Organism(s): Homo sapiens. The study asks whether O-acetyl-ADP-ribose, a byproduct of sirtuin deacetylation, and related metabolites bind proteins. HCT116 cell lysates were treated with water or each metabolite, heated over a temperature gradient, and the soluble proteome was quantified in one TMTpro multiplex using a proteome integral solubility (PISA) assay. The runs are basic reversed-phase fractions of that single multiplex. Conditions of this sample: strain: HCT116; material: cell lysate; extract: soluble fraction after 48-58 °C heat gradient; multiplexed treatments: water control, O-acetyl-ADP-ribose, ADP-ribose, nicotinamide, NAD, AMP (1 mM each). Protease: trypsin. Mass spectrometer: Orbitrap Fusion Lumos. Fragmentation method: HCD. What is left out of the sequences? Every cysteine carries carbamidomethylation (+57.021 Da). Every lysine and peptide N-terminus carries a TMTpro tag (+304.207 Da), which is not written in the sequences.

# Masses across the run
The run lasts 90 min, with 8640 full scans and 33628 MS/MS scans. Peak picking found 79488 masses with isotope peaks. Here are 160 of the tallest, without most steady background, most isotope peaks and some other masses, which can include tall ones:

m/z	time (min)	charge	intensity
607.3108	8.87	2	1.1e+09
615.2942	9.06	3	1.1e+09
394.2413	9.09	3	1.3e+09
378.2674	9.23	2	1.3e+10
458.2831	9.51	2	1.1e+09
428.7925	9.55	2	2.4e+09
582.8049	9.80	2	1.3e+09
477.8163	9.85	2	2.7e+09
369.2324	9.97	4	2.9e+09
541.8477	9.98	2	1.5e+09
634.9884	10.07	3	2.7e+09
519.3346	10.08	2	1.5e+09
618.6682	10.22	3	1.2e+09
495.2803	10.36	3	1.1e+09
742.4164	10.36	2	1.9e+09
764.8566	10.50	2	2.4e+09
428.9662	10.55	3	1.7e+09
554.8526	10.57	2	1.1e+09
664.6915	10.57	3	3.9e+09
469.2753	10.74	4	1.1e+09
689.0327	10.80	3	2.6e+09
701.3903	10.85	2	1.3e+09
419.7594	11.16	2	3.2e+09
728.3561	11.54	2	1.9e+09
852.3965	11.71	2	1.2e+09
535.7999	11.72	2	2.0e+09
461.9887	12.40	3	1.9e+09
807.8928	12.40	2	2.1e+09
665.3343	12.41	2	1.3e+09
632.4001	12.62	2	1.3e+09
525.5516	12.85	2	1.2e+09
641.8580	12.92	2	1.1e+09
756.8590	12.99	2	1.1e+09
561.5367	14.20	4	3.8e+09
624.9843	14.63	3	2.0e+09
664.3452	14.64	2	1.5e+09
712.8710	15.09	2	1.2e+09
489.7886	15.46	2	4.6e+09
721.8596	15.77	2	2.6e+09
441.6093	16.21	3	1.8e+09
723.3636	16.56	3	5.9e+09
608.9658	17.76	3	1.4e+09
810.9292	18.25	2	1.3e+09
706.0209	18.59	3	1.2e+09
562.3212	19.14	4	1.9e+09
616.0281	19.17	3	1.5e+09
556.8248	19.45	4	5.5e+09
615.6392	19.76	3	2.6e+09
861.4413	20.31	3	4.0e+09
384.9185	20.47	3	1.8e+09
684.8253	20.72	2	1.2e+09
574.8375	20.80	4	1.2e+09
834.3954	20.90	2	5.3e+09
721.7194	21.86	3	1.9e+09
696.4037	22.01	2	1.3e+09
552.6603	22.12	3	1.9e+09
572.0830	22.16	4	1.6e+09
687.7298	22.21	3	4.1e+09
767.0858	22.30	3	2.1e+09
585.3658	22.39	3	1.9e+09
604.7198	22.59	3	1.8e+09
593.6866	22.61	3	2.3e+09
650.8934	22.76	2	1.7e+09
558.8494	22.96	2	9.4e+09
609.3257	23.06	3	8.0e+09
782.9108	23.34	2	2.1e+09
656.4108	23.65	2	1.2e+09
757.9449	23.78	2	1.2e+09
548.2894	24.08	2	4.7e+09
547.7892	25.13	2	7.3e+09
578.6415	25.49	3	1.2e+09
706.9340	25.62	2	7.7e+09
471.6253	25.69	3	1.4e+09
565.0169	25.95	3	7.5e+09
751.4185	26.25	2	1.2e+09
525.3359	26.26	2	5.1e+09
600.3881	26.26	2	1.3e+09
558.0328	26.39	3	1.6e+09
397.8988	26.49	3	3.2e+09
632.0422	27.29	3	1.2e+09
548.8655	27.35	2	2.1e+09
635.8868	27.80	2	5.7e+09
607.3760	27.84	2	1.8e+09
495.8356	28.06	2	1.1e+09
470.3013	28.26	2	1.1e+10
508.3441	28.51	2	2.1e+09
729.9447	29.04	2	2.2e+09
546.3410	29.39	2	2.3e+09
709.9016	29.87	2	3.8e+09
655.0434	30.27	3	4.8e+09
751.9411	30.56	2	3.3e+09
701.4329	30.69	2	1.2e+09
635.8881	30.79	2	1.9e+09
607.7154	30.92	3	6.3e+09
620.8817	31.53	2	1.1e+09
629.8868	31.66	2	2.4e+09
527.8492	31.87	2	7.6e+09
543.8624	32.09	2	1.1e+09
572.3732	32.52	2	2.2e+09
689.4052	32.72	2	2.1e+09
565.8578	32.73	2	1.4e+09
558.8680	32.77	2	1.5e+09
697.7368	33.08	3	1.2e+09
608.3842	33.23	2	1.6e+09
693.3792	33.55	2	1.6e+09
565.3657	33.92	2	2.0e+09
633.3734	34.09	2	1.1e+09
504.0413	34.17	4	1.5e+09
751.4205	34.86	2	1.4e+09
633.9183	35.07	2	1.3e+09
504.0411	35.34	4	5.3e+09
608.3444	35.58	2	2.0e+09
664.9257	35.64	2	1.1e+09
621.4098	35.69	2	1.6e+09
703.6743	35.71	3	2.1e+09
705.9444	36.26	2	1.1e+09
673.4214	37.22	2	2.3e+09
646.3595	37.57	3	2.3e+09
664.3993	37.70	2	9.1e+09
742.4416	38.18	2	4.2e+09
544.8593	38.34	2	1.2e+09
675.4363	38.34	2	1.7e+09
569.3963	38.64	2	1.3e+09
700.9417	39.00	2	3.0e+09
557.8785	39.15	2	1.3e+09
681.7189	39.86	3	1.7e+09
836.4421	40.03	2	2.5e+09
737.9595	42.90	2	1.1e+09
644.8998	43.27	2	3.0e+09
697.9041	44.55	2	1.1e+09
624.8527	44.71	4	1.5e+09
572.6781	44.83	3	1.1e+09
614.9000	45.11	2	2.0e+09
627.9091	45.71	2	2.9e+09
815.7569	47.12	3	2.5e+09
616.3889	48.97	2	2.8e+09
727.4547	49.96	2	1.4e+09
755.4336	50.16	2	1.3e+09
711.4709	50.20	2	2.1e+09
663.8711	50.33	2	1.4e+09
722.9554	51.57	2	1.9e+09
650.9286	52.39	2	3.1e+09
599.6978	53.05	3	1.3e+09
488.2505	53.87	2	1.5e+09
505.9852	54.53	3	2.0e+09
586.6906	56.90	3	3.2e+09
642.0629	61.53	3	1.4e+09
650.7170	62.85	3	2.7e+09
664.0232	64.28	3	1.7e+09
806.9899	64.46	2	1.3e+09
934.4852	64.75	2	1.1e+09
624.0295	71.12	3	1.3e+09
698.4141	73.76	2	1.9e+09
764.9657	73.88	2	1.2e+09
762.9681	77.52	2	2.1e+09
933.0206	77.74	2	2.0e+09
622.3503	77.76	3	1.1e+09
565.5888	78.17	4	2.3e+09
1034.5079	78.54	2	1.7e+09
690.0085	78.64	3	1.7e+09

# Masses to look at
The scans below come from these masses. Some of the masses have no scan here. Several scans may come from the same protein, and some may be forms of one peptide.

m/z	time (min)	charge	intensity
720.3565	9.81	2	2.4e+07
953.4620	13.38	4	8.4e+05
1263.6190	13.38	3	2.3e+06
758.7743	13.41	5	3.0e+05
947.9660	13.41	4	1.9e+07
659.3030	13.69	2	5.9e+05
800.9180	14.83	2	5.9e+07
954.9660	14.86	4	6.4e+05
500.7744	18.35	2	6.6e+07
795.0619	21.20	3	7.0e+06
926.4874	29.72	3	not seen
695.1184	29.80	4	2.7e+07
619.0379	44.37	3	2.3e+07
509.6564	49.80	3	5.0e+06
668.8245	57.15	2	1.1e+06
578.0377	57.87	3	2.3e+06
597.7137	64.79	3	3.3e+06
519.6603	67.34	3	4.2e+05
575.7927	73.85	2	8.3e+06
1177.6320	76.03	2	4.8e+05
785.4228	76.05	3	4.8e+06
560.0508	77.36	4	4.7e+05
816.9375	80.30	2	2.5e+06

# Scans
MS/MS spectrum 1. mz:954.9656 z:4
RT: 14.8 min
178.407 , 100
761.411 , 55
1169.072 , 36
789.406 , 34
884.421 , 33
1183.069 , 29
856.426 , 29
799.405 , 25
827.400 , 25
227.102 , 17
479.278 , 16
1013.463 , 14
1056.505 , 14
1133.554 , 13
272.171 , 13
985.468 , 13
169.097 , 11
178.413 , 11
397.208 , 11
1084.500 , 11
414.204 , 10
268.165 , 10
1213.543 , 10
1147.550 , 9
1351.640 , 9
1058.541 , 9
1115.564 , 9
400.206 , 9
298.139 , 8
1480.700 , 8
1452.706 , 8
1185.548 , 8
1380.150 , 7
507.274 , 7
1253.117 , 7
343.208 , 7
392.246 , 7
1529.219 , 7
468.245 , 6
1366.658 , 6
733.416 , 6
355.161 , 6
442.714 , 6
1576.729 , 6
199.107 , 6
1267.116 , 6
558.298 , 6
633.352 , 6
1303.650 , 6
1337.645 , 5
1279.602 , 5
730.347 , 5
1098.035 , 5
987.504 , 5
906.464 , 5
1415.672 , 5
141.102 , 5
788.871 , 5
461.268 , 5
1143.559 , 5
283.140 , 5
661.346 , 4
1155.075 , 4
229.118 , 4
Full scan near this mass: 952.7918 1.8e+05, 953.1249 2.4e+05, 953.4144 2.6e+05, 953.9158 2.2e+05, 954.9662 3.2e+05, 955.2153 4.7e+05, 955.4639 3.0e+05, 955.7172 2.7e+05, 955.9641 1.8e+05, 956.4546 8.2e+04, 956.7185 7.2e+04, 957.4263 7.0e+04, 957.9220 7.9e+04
Peaks accounted for: 272.171 = y2, 343.208 = y3, 558.298 = y5, 730.347 = y7, 827.400 = y8, 414.204 = y8^2, 884.421 = y9, 442.714 = y9^2, 1013.463 = y10, 1084.500 = y11, 1213.543 = y12, 1480.700 = y15, 1351.640 = y27^2, 1380.150 = y28^2, 1415.672 = y29^2, 392.246 = b1, 479.278 = b2, 633.352 = b4, 761.411 = b5, 987.504 = b7, 1058.541 = b8, 1115.564 = b9, 1098.035 = b19^2, 1133.554 = b20^2, 1169.072 = b21^2, 1253.117 = b23^2, 461.268 = b2-H2O, 733.416 = a5, 141.102 = internal AP-CO, 169.097 = internal AP, 199.107 = internal PE-CO, 227.102 = internal PE, 229.118 = internal VE, 268.165 = internal PAV, 283.140 = internal PGQ, 298.139 = internal PEA, 355.161 = internal QPE, 397.208 = internal PAVE, 468.245 = internal PAVEA
Peptide matches:
1. SSPGQPEAGPEGAQERPSQAAPAVEAEGPGS(+27.99)SQAPR (fair, 75%)
2. SSPGQPEAGPEGAQERPSQAAPAVEAEGPGSS(+27.99)QAPR (speculative, 10%)
Too few site-determining ions to place the modification firmly.

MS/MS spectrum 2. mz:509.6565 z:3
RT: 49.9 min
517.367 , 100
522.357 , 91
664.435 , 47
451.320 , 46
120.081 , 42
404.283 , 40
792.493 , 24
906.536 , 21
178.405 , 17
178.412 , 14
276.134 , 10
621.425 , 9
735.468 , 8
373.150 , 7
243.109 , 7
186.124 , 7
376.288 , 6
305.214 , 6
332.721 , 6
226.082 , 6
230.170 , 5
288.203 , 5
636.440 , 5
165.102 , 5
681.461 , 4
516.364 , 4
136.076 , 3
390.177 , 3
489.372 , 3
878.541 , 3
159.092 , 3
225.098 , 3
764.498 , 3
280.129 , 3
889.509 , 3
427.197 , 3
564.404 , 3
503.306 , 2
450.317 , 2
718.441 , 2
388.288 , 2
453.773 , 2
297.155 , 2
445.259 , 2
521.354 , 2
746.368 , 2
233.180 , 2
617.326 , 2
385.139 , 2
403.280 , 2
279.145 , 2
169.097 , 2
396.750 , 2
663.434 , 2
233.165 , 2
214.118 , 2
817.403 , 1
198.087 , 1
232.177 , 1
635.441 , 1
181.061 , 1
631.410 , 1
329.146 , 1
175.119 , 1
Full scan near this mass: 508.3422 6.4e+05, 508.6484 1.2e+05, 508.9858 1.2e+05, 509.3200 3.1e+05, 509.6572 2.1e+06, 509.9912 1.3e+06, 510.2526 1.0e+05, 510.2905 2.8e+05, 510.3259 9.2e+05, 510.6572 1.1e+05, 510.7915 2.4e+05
Peaks accounted for: 451.320 = y1, 522.357 = y2, 621.425 = y3, 735.468 = y4, 404.283 = b1, 517.367 = b2, 664.435 = b3, 792.493 = b4, 906.536 = b5, 718.441 = y4-NH3, 889.509 = b5-NH3, 376.288 = a1, 489.372 = a2, 636.440 = a3, 764.498 = a4, 878.541 = a5, 186.124 = internal NV-CO, 214.118 = internal NV, 243.109 = internal QN, 276.134 = internal FQ, 390.177 = internal FQN, 120.081 = imm. F, 305.214 = whole tag
Peptide matches:
1. VIFQNVAK (firm, 99%)

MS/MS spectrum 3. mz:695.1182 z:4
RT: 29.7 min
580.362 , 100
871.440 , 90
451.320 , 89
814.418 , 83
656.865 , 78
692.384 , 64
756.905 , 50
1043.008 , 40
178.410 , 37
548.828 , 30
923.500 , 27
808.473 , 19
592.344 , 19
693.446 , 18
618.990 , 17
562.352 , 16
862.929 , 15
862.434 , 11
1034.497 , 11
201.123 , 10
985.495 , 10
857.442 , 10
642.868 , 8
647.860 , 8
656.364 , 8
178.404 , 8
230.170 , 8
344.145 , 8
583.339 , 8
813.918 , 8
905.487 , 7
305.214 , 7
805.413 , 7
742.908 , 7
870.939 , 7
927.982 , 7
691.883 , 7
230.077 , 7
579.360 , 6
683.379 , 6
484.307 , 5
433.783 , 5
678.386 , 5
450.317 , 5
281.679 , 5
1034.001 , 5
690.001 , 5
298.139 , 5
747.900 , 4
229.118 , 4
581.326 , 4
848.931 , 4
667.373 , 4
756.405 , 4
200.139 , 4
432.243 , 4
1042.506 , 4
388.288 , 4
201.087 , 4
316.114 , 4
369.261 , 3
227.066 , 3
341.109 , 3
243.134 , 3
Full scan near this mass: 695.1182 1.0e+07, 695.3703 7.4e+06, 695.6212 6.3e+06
Peaks accounted for: 451.320 = y1, 580.362 = y2, 693.446 = y3, 808.473 = y4, 923.500 = y5, 369.261 = b1^2, 433.783 = b2^2, 484.307 = b3^2, 548.828 = b4^2, 592.344 = b5^2, 656.865 = b6^2, 692.384 = b7^2, 756.905 = b8^2, 814.418 = b9^2, 871.440 = b10^2, 927.982 = b11^2, 985.495 = b12^2, 1043.008 = b13^2, 562.352 = y2-H2O, 281.679 = y2-H2O^2, 905.487 = y5-H2O, 583.339 = b5-H2O^2, 647.860 = b6-H2O^2, 683.379 = b7-H2O^2, 747.900 = b8-H2O^2, 805.413 = b9-H2O^2, 862.434 = b10-H2O^2, 862.929 = b10-NH3^2, 1034.001 = b13-H2O^2, 1034.497 = b13-NH3^2, 201.087 = internal EA, 201.123 = internal LD-CO, 229.118 = internal LD, 230.077 = internal DN, 243.134 = internal LE, 316.114 = internal AED, 344.145 = internal LDD, 305.214 = whole tag
Peptide matches:
1. KETESEAEDNLDDLEK (firm, 99%)

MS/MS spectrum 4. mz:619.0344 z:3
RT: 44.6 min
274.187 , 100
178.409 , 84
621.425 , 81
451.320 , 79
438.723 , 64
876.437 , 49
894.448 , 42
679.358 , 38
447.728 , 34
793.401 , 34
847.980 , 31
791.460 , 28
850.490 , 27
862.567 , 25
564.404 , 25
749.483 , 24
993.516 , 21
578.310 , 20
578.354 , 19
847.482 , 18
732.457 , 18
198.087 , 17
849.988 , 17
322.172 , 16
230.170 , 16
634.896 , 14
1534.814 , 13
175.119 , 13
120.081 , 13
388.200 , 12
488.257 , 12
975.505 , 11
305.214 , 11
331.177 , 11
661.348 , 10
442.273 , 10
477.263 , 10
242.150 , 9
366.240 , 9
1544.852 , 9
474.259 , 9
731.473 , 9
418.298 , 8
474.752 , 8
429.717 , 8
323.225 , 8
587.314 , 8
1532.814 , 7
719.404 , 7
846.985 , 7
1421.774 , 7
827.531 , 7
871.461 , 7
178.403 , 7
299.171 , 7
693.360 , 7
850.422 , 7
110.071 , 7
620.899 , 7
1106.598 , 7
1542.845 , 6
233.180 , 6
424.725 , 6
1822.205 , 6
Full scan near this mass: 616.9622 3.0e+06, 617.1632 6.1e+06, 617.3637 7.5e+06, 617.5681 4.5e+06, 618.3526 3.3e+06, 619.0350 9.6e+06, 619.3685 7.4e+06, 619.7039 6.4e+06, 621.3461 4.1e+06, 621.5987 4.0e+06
Peaks accounted for: 451.320 = y1, 564.404 = y2, 621.425 = y3, 749.483 = y4, 862.567 = y5, 477.263 = b2, 578.310 = b3, 679.358 = b4, 793.401 = b5, 894.448 = b6, 993.516 = b7, 1106.598 = b8, 731.473 = y4-H2O, 732.457 = y4-NH3, 661.348 = b4-H2O, 876.437 = b6-H2O, 975.505 = b7-H2O, 242.150 = internal LQ, 299.171 = internal LQG, 305.214 = whole tag
Peptide matches:
1. GDTTNTVLQGLK (good, 90%)

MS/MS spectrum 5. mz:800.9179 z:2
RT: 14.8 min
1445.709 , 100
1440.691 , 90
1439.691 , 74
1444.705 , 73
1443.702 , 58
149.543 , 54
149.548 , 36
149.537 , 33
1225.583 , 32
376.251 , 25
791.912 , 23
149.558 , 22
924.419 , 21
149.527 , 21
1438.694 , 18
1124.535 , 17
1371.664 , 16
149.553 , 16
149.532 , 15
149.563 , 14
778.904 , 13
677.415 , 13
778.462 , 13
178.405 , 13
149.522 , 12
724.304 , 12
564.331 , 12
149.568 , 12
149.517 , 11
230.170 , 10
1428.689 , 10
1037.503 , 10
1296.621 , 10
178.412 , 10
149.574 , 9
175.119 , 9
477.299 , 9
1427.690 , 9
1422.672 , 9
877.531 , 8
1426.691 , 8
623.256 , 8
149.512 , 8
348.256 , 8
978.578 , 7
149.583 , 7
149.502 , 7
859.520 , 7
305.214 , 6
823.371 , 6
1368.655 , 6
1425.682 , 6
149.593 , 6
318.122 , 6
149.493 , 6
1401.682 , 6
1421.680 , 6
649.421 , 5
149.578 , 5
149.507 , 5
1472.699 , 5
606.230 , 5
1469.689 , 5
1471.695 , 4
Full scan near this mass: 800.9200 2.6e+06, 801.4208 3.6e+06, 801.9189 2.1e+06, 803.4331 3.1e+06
Peaks accounted for: 175.119 = y1, 623.256 = y6, 724.304 = y7, 823.371 = y8, 924.419 = y9, 1037.503 = y10, 1124.535 = y11, 1225.583 = y12, 376.251 = b1, 477.299 = b2, 564.331 = b3, 677.415 = b4, 778.462 = b5, 877.531 = b6, 978.578 = b7, 318.122 = y2-NH3, 606.230 = y6-NH3, 859.520 = b6-H2O, 348.256 = a1, 649.421 = a4, 791.912 = precursor-H2O^2, 305.214 = whole tag
Peptide matches:
1. ATSITVTGSGSCR (firm, 99%)

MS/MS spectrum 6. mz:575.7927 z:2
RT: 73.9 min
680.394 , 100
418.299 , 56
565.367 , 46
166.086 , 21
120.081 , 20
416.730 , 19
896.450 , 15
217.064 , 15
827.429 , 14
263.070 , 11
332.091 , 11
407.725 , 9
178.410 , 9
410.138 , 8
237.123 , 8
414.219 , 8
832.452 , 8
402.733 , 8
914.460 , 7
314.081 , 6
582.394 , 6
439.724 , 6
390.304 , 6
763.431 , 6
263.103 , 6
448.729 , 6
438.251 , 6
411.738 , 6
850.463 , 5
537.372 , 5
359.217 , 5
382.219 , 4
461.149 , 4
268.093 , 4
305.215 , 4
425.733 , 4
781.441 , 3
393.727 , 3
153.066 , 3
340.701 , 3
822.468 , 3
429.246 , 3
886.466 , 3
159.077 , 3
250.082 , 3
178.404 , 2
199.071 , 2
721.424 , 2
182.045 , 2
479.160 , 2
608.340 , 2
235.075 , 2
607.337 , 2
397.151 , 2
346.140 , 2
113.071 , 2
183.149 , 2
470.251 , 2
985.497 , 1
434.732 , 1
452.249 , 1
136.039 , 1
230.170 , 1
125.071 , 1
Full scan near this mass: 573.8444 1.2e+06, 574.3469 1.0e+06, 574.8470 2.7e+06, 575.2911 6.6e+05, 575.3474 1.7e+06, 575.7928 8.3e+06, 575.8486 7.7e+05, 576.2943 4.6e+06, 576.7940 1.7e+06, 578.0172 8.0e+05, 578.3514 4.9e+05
Peaks accounted for: 166.086 = y1, 237.123 = y2, 418.299 = b1, 565.367 = b2, 680.394 = b3, 827.429 = b4, 914.460 = b5, 985.497 = b6, 763.431 = b4-CH4SO, 850.463 = b5-CH4SO, 896.450 = b5-H2O, 390.304 = a1, 537.372 = a2, 886.466 = a5, 159.077 = internal SA, 217.064 = internal M(+15.99)S-H2O, 235.075 = internal M(+15.99)S, 263.070 = internal DM(+15.99), 263.103 = internal FD, 410.138 = internal FDM(+15.99), 120.081 = imm. F, 305.215 = whole tag
Peptide matches:
1. LFDM(+15.99)SAF (firm, 99%)

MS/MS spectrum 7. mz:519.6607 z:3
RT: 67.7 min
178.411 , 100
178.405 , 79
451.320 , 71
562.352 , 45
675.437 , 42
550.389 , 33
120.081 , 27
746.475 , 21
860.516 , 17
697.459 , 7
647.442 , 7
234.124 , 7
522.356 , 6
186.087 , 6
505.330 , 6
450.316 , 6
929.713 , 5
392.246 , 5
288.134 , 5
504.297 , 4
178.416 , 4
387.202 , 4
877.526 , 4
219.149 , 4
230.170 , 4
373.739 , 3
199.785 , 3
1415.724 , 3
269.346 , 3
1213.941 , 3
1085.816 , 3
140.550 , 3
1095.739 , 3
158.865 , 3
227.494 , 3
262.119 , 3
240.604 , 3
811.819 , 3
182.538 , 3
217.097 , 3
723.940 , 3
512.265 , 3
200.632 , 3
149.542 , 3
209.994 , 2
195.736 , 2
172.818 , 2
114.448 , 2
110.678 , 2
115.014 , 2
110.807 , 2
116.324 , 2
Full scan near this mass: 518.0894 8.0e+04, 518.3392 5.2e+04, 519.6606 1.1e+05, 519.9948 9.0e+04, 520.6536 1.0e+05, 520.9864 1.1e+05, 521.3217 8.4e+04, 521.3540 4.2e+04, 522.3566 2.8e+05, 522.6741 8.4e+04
Peaks accounted for: 451.320 = y1, 550.389 = y2, 697.459 = y3, 392.246 = b1, 505.330 = b2, 562.352 = b3, 675.437 = b4, 746.475 = b5, 860.516 = b6, 647.442 = a4, 186.087 = internal AN, 234.124 = internal NF-CO, 262.119 = internal NF, 120.081 = imm. F
Peptide matches:
1. SIGIANFVK (firm, 99%)

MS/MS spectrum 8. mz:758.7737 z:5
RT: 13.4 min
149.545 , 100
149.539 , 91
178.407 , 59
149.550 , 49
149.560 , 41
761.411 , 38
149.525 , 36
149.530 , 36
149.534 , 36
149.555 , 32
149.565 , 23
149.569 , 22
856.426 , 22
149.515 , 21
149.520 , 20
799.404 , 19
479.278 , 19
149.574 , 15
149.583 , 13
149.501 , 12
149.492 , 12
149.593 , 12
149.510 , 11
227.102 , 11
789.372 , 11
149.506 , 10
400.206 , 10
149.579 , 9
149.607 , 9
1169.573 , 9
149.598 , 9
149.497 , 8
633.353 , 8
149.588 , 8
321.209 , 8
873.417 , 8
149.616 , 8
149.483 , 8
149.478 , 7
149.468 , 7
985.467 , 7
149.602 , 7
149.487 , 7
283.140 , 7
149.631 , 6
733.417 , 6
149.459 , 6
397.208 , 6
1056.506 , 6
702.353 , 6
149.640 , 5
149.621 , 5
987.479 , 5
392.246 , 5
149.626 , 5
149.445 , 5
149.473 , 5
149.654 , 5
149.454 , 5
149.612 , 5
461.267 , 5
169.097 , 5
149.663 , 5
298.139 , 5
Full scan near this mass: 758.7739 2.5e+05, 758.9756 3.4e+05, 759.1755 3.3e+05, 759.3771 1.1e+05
Peaks accounted for: 702.353 = y7, 799.404 = y8, 400.206 = y8^2, 856.426 = y9, 985.467 = y10, 1056.506 = y11, 392.246 = b1, 479.278 = b2, 633.353 = b4, 761.411 = b5, 461.267 = b2-H2O, 733.417 = a5
Peptide matches:
1. SSPGQPEAGPEGAQERPSQAAPAVEAEGPGSSQAPR with an M+1 precursor (good, 85%)

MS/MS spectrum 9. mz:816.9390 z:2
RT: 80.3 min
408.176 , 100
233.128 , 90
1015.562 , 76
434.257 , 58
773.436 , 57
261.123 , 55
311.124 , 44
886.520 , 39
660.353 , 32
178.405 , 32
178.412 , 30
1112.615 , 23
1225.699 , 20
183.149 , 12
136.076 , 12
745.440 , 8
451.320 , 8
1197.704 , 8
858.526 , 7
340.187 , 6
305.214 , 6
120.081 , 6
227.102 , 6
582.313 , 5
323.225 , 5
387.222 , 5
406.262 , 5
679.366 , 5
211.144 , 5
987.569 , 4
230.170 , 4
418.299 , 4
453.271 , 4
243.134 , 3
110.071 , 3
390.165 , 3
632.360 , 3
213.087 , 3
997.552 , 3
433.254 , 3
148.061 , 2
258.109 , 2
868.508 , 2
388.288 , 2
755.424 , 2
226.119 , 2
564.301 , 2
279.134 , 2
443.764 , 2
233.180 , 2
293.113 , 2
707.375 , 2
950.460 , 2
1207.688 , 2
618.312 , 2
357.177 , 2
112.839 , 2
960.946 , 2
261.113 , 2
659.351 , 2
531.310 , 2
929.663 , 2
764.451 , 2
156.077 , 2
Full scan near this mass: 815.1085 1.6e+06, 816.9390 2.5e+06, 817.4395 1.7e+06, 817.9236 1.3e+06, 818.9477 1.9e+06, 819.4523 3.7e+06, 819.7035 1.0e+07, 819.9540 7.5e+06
Peaks accounted for: 148.061 = y1, 311.124 = y2, 408.176 = y3, 618.312 = y5, 434.257 = b1, 531.310 = b2, 660.353 = b3, 773.436 = b4, 886.520 = b5, 1015.562 = b6, 1112.615 = b7, 1225.699 = b8, 293.113 = y2-H2O, 390.165 = y3-H2O, 755.424 = b4-H2O, 868.508 = b5-H2O, 997.552 = b6-H2O, 1207.688 = b8-H2O, 406.262 = a1, 632.360 = a3, 745.440 = a4, 858.526 = a5, 987.569 = a6, 1197.704 = a8, 183.149 = internal PI-CO, 211.144 = internal PI, 227.102 = internal PE, 233.128 = internal PY-CO, 243.134 = internal EL, 261.123 = internal PY, 340.187 = internal PEL, 453.271 = internal PELL, 582.313 = internal PELLE, 679.366 = internal PELLEP, 136.076 = imm. Y, 305.214 = whole tag
Peptide matches:
1. EPELLEPIPYE (firm, 99%)

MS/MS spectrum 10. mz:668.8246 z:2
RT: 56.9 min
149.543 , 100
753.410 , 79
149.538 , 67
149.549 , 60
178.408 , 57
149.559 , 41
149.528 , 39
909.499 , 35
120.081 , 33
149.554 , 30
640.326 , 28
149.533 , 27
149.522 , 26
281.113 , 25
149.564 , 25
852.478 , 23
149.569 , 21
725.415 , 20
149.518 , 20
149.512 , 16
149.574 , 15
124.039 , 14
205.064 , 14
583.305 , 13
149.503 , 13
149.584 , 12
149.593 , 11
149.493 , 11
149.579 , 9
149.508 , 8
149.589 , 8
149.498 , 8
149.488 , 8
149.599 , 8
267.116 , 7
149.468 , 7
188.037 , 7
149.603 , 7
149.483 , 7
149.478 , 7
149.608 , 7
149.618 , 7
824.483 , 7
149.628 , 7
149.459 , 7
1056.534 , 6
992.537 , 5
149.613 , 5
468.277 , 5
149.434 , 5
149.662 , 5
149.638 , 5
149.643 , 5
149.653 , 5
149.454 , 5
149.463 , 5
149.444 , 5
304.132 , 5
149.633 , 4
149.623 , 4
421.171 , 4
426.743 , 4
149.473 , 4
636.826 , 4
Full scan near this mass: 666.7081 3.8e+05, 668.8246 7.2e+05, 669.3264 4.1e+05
Peaks accounted for: 281.113 = y2, 468.277 = b1, 583.305 = b2, 640.326 = b3, 753.410 = b4, 852.478 = b5, 909.499 = b6, 1056.534 = b7, 421.171 = y4-CH4SO, 992.537 = b7-CH4SO, 725.415 = a4, 824.483 = a5, 636.826 = precursor-CH4SO^2, 304.132 = internal VGM(+15.99), 120.081 = imm. F
Peptide matches:
1. YDGLVGM(+15.99)FD (firm, 99%)

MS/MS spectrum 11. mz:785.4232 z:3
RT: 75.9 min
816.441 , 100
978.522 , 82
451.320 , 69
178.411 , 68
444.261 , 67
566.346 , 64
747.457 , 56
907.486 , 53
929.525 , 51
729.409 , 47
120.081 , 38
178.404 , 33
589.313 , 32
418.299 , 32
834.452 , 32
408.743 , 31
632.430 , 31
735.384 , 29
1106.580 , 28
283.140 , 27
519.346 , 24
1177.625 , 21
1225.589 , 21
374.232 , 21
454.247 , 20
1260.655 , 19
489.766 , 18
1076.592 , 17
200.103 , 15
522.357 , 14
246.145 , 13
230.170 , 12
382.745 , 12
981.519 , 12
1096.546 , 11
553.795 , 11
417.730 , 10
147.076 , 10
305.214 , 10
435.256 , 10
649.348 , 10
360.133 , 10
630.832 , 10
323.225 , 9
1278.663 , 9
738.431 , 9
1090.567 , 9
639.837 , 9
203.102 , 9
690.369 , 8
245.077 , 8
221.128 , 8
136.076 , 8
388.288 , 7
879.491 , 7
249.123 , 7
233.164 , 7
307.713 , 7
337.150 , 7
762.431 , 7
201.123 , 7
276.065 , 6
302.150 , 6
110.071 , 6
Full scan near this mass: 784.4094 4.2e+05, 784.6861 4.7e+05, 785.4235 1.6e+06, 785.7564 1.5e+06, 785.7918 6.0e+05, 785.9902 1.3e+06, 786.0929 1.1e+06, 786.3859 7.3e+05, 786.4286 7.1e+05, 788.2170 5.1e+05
Peaks accounted for: 451.320 = y1, 566.346 = y2, 729.409 = y3, 816.441 = y4, 929.525 = y5, 1076.592 = y6, 418.299 = b1, 519.346 = b2, 632.430 = b3, 747.457 = b4, 907.486 = b5, 978.522 = b6, 1106.580 = b7, 1177.625 = b8, 1278.663 = b9, 1260.655 = b9-H2O, 879.491 = a5, 200.103 = internal AQ, 201.123 = internal IS, 221.128 = internal TF-CO, 249.123 = internal TF, 276.065 = internal DC, 360.133 = internal CAQ, 120.081 = imm. F, 136.076 = imm. Y, 305.214 = whole tag
Peptide matches:
1. ITLDCAQATFISYDK (firm, 99%)

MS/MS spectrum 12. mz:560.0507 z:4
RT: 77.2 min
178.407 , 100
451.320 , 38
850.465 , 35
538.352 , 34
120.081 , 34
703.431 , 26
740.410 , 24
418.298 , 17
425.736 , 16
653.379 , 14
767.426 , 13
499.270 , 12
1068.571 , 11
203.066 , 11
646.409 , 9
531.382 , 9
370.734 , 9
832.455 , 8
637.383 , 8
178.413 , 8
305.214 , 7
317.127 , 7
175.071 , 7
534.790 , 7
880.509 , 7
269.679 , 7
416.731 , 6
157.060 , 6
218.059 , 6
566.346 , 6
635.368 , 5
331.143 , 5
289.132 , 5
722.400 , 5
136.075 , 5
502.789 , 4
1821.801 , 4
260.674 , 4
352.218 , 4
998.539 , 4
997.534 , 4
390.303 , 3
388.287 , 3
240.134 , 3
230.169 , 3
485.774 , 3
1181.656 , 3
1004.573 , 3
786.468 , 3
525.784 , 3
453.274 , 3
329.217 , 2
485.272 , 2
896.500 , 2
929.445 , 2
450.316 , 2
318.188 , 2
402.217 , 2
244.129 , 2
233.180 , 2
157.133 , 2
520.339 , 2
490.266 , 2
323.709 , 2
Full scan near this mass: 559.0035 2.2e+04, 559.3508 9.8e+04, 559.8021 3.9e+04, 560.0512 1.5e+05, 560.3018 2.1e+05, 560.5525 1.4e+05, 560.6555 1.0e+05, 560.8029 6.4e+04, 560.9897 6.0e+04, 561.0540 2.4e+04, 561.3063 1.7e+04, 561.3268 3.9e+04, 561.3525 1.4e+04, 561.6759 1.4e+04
Peaks accounted for: 451.320 = y1, 538.352 = y2, 269.679 = y2^2, 653.379 = y3, 740.410 = y4, 896.500 = y6, 418.298 = b1, 531.382 = b2, 646.409 = b3, 703.431 = b4, 850.465 = b5, 997.534 = b6, 1068.571 = b7, 1181.656 = b8, 520.339 = y2-H2O, 260.674 = y2-H2O^2, 635.368 = y3-H2O, 318.188 = y3-H2O^2, 722.400 = y4-H2O, 786.468 = b5-CH4SO, 832.455 = b5-H2O, 1004.573 = b7-CH4SO, 390.303 = a1, 175.071 = internal SD-CO, 203.066 = internal SD, 218.059 = internal CG, 244.129 = internal GVS, 317.127 = internal CGV, 331.143 = internal ICG, 120.081 = imm. F, 305.214 = whole tag, 998.539 = b6 M+1
Peptide matches:
1. ILDGM(+15.99)FAICGVSDSK (firm, 99%)

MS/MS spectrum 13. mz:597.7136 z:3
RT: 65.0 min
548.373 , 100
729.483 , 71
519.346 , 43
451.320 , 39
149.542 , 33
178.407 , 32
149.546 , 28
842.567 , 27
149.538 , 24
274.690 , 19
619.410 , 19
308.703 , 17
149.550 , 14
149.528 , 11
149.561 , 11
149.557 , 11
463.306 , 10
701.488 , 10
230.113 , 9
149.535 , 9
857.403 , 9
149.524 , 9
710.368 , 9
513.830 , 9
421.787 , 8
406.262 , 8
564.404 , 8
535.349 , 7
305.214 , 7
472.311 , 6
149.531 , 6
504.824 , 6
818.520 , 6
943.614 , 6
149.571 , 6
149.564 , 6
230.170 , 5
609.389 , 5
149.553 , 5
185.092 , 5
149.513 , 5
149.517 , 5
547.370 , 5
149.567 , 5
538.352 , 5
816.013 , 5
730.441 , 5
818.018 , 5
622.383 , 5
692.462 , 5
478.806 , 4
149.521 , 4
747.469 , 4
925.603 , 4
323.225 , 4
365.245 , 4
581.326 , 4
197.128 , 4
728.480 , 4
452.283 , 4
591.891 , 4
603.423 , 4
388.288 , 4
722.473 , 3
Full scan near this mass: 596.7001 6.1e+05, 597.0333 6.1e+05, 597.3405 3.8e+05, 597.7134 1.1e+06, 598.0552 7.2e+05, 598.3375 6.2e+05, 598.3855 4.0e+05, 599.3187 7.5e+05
Peaks accounted for: 451.320 = y1, 548.373 = y2, 274.690 = y2^2, 619.410 = y3, 747.469 = y4, 406.262 = b1, 519.346 = b2, 729.483 = b4, 842.567 = b5, 943.614 = b6, 730.441 = y4-NH3, 925.603 = b6-H2O, 701.488 = a4, 230.113 = internal TQ, 305.214 = whole tag
Peptide matches:
1. TLPILTTQAPK (firm, 99%)

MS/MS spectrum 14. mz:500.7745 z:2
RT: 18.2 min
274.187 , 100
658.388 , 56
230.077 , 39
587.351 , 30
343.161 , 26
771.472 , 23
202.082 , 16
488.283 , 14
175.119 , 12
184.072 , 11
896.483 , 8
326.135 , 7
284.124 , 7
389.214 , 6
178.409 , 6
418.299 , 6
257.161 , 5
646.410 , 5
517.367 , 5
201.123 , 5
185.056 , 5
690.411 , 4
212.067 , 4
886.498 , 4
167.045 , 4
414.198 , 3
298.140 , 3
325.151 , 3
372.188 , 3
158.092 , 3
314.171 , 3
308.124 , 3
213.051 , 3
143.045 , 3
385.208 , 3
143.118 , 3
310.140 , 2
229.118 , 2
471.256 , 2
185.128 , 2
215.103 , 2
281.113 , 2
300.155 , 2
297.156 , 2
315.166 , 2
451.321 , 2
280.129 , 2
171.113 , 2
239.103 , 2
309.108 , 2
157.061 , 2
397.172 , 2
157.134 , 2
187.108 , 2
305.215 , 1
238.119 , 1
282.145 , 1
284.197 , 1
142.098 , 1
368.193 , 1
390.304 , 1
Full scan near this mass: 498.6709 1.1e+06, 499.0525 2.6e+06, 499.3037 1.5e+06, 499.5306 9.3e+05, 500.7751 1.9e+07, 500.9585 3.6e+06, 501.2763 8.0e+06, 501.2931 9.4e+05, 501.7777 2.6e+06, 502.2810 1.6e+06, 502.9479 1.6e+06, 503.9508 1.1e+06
Peaks accounted for: no assignments
Peptide matches: no confident match

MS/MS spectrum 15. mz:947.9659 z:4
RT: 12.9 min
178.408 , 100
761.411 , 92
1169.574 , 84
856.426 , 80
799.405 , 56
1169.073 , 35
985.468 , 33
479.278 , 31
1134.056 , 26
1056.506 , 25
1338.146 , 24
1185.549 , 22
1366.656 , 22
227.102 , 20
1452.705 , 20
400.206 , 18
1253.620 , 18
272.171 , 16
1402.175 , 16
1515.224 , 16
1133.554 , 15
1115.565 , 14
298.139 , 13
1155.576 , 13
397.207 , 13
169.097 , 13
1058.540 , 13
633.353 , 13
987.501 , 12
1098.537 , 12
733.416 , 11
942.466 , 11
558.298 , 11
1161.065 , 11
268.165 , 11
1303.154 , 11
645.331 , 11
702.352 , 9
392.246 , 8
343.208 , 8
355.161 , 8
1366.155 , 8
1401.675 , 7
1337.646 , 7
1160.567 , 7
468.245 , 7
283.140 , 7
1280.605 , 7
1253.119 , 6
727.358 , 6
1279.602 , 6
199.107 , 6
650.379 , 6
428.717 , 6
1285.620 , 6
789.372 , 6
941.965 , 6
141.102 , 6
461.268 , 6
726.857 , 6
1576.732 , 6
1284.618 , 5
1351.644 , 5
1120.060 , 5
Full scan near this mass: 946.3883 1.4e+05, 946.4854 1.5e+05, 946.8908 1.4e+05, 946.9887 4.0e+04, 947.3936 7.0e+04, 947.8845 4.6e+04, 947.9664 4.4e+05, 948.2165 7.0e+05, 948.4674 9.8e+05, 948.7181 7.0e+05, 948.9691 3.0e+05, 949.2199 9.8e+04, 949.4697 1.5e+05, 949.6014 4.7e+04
Peaks accounted for: 272.171 = y2, 343.208 = y3, 558.298 = y5, 645.331 = y6, 702.352 = y7, 799.405 = y8, 400.206 = y8^2, 856.426 = y9, 428.717 = y9^2, 985.468 = y10, 1056.506 = y11, 1185.549 = y12, 1284.618 = y13, 1452.705 = y15, 726.857 = y15^2, 1160.567 = y23^2, 1337.646 = y27^2, 1366.155 = y28^2, 1401.675 = y29^2, 392.246 = b1, 479.278 = b2, 633.353 = b4, 761.411 = b5, 987.501 = b7, 1058.540 = b8, 1115.565 = b9, 941.965 = b16^2, 1133.554 = b20^2, 1169.073 = b21^2, 1253.119 = b23^2, 1280.605 = y26-NH3^2, 461.268 = b2-H2O, 1098.537 = b9-NH3, 733.416 = a5, 141.102 = internal AP-CO, 169.097 = internal AP, 199.107 = internal PE-CO, 227.102 = internal PE, 268.165 = internal PAV, 283.140 = internal PGQ, 298.139 = internal PEA, 355.161 = internal QPE, 397.207 = internal PAVE, 468.245 = internal PAVEA, 727.358 = y15^2 M+1, 942.466 = b16^2 M+1, 1134.056 = b20^2 M+1, 1161.065 = y23^2 M+1, 1169.574 = b21^2 M+1, 1253.620 = b23^2 M+1, 1285.620 = y13 M+1, 1366.656 = y28^2 M+1, 1402.175 = y29^2 M+1
Peptide matches:
1. SSPGQPEAGPEGAQERPSQAAPAVEAEGPGSSQAPR (firm, 99%)

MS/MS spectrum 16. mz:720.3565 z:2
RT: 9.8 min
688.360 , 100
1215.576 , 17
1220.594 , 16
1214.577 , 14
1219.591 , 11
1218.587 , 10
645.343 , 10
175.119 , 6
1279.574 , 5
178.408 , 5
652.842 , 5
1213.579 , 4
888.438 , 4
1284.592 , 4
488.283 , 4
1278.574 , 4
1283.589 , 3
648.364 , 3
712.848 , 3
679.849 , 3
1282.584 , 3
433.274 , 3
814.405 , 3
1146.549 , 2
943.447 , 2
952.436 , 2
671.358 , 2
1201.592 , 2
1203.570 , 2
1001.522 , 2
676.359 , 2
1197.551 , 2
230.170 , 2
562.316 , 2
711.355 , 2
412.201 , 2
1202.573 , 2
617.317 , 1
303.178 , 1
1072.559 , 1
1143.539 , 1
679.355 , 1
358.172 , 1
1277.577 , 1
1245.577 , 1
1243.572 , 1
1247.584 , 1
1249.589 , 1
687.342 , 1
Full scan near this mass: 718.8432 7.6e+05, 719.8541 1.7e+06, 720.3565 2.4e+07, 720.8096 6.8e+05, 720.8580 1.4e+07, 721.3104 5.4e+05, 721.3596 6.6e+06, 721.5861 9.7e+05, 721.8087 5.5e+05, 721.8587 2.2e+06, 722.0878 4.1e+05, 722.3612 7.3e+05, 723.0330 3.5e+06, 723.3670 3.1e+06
Peaks accounted for: 175.119 = y1, 488.283 = y4, 433.274 = b1, 562.316 = b2, 676.359 = b3, 952.436 = b5, 358.172 = y3-NH3, 814.405 = y7-CH4SO, 943.447 = y8-CH4SO, 888.438 = b5-CH4SO, 1001.522 = b6-CH4SO, 1072.559 = b7-CH4SO, 1247.584 = b8-H2O, 648.364 = a3, 688.360 = precursor-CH4SO^2, 711.355 = precursor-H2O^2
Peptide matches:
1. QENM(+15.99)ELAER (good, 90%)

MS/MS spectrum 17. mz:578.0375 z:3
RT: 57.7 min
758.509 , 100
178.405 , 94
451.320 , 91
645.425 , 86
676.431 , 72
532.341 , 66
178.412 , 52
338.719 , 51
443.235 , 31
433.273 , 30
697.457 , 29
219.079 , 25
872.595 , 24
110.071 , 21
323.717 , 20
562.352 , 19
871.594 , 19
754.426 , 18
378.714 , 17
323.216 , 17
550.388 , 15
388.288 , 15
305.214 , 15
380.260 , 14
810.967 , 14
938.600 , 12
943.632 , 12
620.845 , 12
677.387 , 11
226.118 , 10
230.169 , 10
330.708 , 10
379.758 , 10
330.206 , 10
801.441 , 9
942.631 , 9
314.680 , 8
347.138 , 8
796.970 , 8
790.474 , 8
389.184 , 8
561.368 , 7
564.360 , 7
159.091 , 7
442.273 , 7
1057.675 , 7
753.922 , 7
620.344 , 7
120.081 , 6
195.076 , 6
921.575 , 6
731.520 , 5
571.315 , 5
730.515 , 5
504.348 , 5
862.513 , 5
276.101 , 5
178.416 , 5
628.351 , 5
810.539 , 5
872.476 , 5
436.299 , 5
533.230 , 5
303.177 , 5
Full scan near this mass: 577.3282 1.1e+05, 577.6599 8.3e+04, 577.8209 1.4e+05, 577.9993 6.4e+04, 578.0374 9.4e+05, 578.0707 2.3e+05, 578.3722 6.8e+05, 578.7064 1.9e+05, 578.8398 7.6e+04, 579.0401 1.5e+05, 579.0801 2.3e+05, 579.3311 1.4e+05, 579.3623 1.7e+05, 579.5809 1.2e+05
Peaks accounted for: 451.320 = y1, 676.431 = y3, 338.719 = y3^2, 790.474 = y4, 433.273 = b1, 532.341 = b2, 645.425 = b3, 758.509 = b4, 871.594 = b5, 942.631 = b6, 561.368 = y2-H2O, 562.352 = y2-NH3, 330.206 = y3-NH3^2, 504.348 = a2, 730.515 = a4, 226.118 = internal PQ, 305.214 = whole tag
Peptide matches:
1. QVLLLANPQK (firm, 99%)

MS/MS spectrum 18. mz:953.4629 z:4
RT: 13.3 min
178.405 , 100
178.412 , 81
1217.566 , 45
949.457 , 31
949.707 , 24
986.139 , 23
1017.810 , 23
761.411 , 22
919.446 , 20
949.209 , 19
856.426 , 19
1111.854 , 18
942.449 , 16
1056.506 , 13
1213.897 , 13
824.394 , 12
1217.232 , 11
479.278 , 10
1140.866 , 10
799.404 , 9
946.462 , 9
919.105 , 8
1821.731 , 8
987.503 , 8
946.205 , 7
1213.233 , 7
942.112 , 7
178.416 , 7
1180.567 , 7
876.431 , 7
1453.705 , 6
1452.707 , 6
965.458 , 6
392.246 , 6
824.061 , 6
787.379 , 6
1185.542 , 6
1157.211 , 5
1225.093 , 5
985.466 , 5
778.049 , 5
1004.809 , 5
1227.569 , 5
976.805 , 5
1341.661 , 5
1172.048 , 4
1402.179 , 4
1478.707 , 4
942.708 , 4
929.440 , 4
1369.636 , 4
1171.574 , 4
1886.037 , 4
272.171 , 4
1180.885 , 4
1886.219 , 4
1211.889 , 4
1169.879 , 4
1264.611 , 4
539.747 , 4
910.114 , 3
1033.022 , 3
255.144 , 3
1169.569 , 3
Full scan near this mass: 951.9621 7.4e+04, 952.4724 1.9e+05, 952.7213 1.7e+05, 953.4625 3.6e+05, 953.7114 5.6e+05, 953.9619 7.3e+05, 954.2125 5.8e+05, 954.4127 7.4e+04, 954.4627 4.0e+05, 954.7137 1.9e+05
Peaks accounted for: 272.171 = y2, 799.404 = y8, 856.426 = y9, 985.466 = y10, 1056.506 = y11, 1185.542 = y12, 1452.707 = y15, 824.061 = y25^3, 942.112 = y29^3, 392.246 = b1, 479.278 = b2, 761.411 = b5, 987.503 = b7, 1341.661 = b11, 255.144 = y2-NH3, 949.209 = precursor-NH3^4, 824.394 = y25^3 M+1, 942.449 = y29^3 M+1, 949.457 = precursor-NH3^4 M+1, 949.707 = precursor-NH3^4 M+2, 1453.705 = y15 M+1
Peptide matches:
1. SSPGQPEAGPEGAQERPSQAAPAVEAEGPGSSQAPR plus a sodium ion in place of a proton (+21.982 Da), site not determined (tentative, 40%)

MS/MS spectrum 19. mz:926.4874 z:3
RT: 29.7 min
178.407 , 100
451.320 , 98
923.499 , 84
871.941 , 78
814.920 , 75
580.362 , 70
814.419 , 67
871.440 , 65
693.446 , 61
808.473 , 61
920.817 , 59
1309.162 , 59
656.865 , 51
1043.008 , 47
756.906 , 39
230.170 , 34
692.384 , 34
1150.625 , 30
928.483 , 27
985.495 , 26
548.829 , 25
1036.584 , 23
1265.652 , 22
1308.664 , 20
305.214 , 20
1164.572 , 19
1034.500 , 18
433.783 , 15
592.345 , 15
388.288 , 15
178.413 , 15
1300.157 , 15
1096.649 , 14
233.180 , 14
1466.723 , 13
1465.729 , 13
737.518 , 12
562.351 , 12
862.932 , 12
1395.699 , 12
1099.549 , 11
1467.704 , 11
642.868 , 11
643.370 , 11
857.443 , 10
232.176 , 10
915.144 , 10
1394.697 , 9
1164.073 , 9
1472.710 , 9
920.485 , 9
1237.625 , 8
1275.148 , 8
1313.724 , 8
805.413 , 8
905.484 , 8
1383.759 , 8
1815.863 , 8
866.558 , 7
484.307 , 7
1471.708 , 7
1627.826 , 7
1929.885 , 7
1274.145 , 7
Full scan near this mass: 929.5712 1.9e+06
Same neutral mass as scan 3, in a different charge state and at about the same time. The peaks in common include scan 3's b10^2, b12^2, b13^2, y1, y2, y3, y4 and y5.
Peaks accounted for: 451.320 = y1, 580.362 = y2, 693.446 = y3, 808.473 = y4, 923.499 = y5, 1036.584 = y6, 1150.625 = y7, 1265.652 = y8, 1394.697 = y9, 1465.729 = y10, 737.518 = b1, 866.558 = b2, 433.783 = b2^2, 484.307 = b3^2, 1096.649 = b4, 548.829 = b4^2, 592.345 = b5^2, 656.865 = b6^2, 1383.759 = b7, 692.384 = b7^2, 756.906 = b8^2, 1627.826 = b9, 814.419 = b9^2, 871.440 = b10^2, 985.495 = b12^2, 1043.008 = b13^2, 1099.549 = b14^2, 1164.073 = b15^2, 562.351 = y2-H2O, 905.484 = y5-H2O, 805.413 = b9-H2O^2, 862.932 = b10-NH3^2, 1034.500 = b13-NH3^2, 920.485 = precursor-H2O^3, 920.817 = precursor-NH3^3, 305.214 = whole tag, 814.920 = b9^2 M+1, 871.941 = b10^2 M+1, 1164.572 = b15^2 M+1, 1395.699 = y9 M+1, 1466.723 = y10 M+1
Peptide matches:
1. KETESEAEDNLDDLEK (firm, 99%)

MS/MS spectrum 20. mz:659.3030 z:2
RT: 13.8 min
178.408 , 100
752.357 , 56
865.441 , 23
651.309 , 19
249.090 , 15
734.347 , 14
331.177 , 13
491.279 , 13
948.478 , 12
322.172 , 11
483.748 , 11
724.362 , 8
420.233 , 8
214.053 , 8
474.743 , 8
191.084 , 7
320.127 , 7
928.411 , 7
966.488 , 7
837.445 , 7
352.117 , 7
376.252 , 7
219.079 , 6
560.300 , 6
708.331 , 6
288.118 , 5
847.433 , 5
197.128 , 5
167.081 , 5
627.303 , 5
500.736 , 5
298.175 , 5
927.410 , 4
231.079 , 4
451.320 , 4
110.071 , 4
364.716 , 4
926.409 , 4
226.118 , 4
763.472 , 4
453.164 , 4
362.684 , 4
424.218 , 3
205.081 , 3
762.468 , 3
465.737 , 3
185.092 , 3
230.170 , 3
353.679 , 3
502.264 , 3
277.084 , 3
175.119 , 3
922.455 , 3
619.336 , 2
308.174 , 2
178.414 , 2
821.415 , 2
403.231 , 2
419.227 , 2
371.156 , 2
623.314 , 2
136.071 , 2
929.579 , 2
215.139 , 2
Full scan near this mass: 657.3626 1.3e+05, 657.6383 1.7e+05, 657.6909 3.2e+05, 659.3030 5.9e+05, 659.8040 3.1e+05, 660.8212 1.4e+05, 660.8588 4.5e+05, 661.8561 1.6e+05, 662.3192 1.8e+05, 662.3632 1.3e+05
Peaks accounted for: 205.081 = y2, 352.117 = y3, 453.164 = y4, 376.252 = b1, 491.279 = b2, 651.309 = b3, 752.357 = b4, 865.441 = b5, 966.488 = b6, 288.118 = y3-CH4SO, 734.347 = b4-H2O, 847.433 = b5-H2O, 948.478 = b6-H2O, 623.314 = a3, 724.362 = a4, 837.445 = a5, 627.303 = precursor-CH4SO^2, 320.127 = internal TM(+15.99)A
Peptide matches:
1. ADCTITM(+15.99)AD (firm, 99%)

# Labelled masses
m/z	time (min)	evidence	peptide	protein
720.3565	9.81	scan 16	QENM(+15.99)ELAER	TXLNA
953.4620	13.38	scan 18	SSPGQPEAGPEGAQERPSQAAPAVEAEGPGSSQAPR, carrying a sodium ion in place of a proton (+21.982 Da) at an undetermined site (only a guess)	TXLNA, if the peptide is right
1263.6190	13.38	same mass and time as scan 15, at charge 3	SSPGQPEAGPEGAQERPSQAAPAVEAEGPGSSQAPR	TXLNA
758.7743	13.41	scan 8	SSPGQPEAGPEGAQERPSQAAPAVEAEGPGSSQAPR with an M+1 precursor	TXLNA
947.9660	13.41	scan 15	SSPGQPEAGPEGAQERPSQAAPAVEAEGPGSSQAPR	TXLNA
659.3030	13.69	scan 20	ADCTITM(+15.99)AD	SCP2
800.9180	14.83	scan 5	ATSITVTGSGSCR	DAG1
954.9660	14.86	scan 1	SSPGQPEAGPEGAQERPSQAAPAVEAEGPGS(+27.99)SQAPR (site uncertain)	TXLNA
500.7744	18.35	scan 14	not assigned	-
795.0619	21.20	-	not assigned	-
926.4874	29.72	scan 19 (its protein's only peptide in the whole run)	KETESEAEDNLDDLEK	SRRM1 (rests on one peptide)
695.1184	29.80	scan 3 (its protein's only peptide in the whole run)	KETESEAEDNLDDLEK	SRRM1 (rests on one peptide)
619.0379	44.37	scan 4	GDTTNTVLQGLK	COL12A1
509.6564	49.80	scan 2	VIFQNVAK	TAX1BP1
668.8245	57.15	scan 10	YDGLVGM(+15.99)FD	HARS1 (or a close relative)
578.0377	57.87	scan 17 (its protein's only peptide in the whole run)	QVLLLANPQK	GGA1 (rests on one peptide)
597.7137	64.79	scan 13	TLPILTTQAPK	COL12A1
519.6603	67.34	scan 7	SIGIANFVK	COL12A1
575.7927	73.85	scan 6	LFDM(+15.99)SAF	DAG1
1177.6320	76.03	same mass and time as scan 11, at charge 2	ITLDCAQATFISYDK	CPSF1
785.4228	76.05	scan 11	ITLDCAQATFISYDK	CPSF1
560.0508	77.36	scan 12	ILDGM(+15.99)FAICGVSDSK	HARS1
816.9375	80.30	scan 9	EPELLEPIPYE	RPL21

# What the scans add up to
- Scans 1, 8, 15 and 16: 2 peptides of Alpha-taxilin (TXLNA, P40222). These scans cover residues 18-53 and 300-308 of its 546 residues. Scan 18 may belong here too.
- Scans 4, 7 and 13: 3 peptides of Collagen alpha-1(XII) chain (COL12A1, Q99715). These scans cover residues 450-458, 863-874 and 1743-1753 of its 3063 residues.
- Scans 5 and 6: 2 peptides of Dystroglycan 1 (DAG1, Q14118). These scans cover residues 235-241 and 702-714 of its 895 residues.
- Scans 10 and 12: 2 peptides of Histidine--tRNA ligase, cytoplasmic (HARS1, P12081). These scans cover residues 216-230 and 363-371 of its 509 residues. 1 of the peptides could also come from a close relative.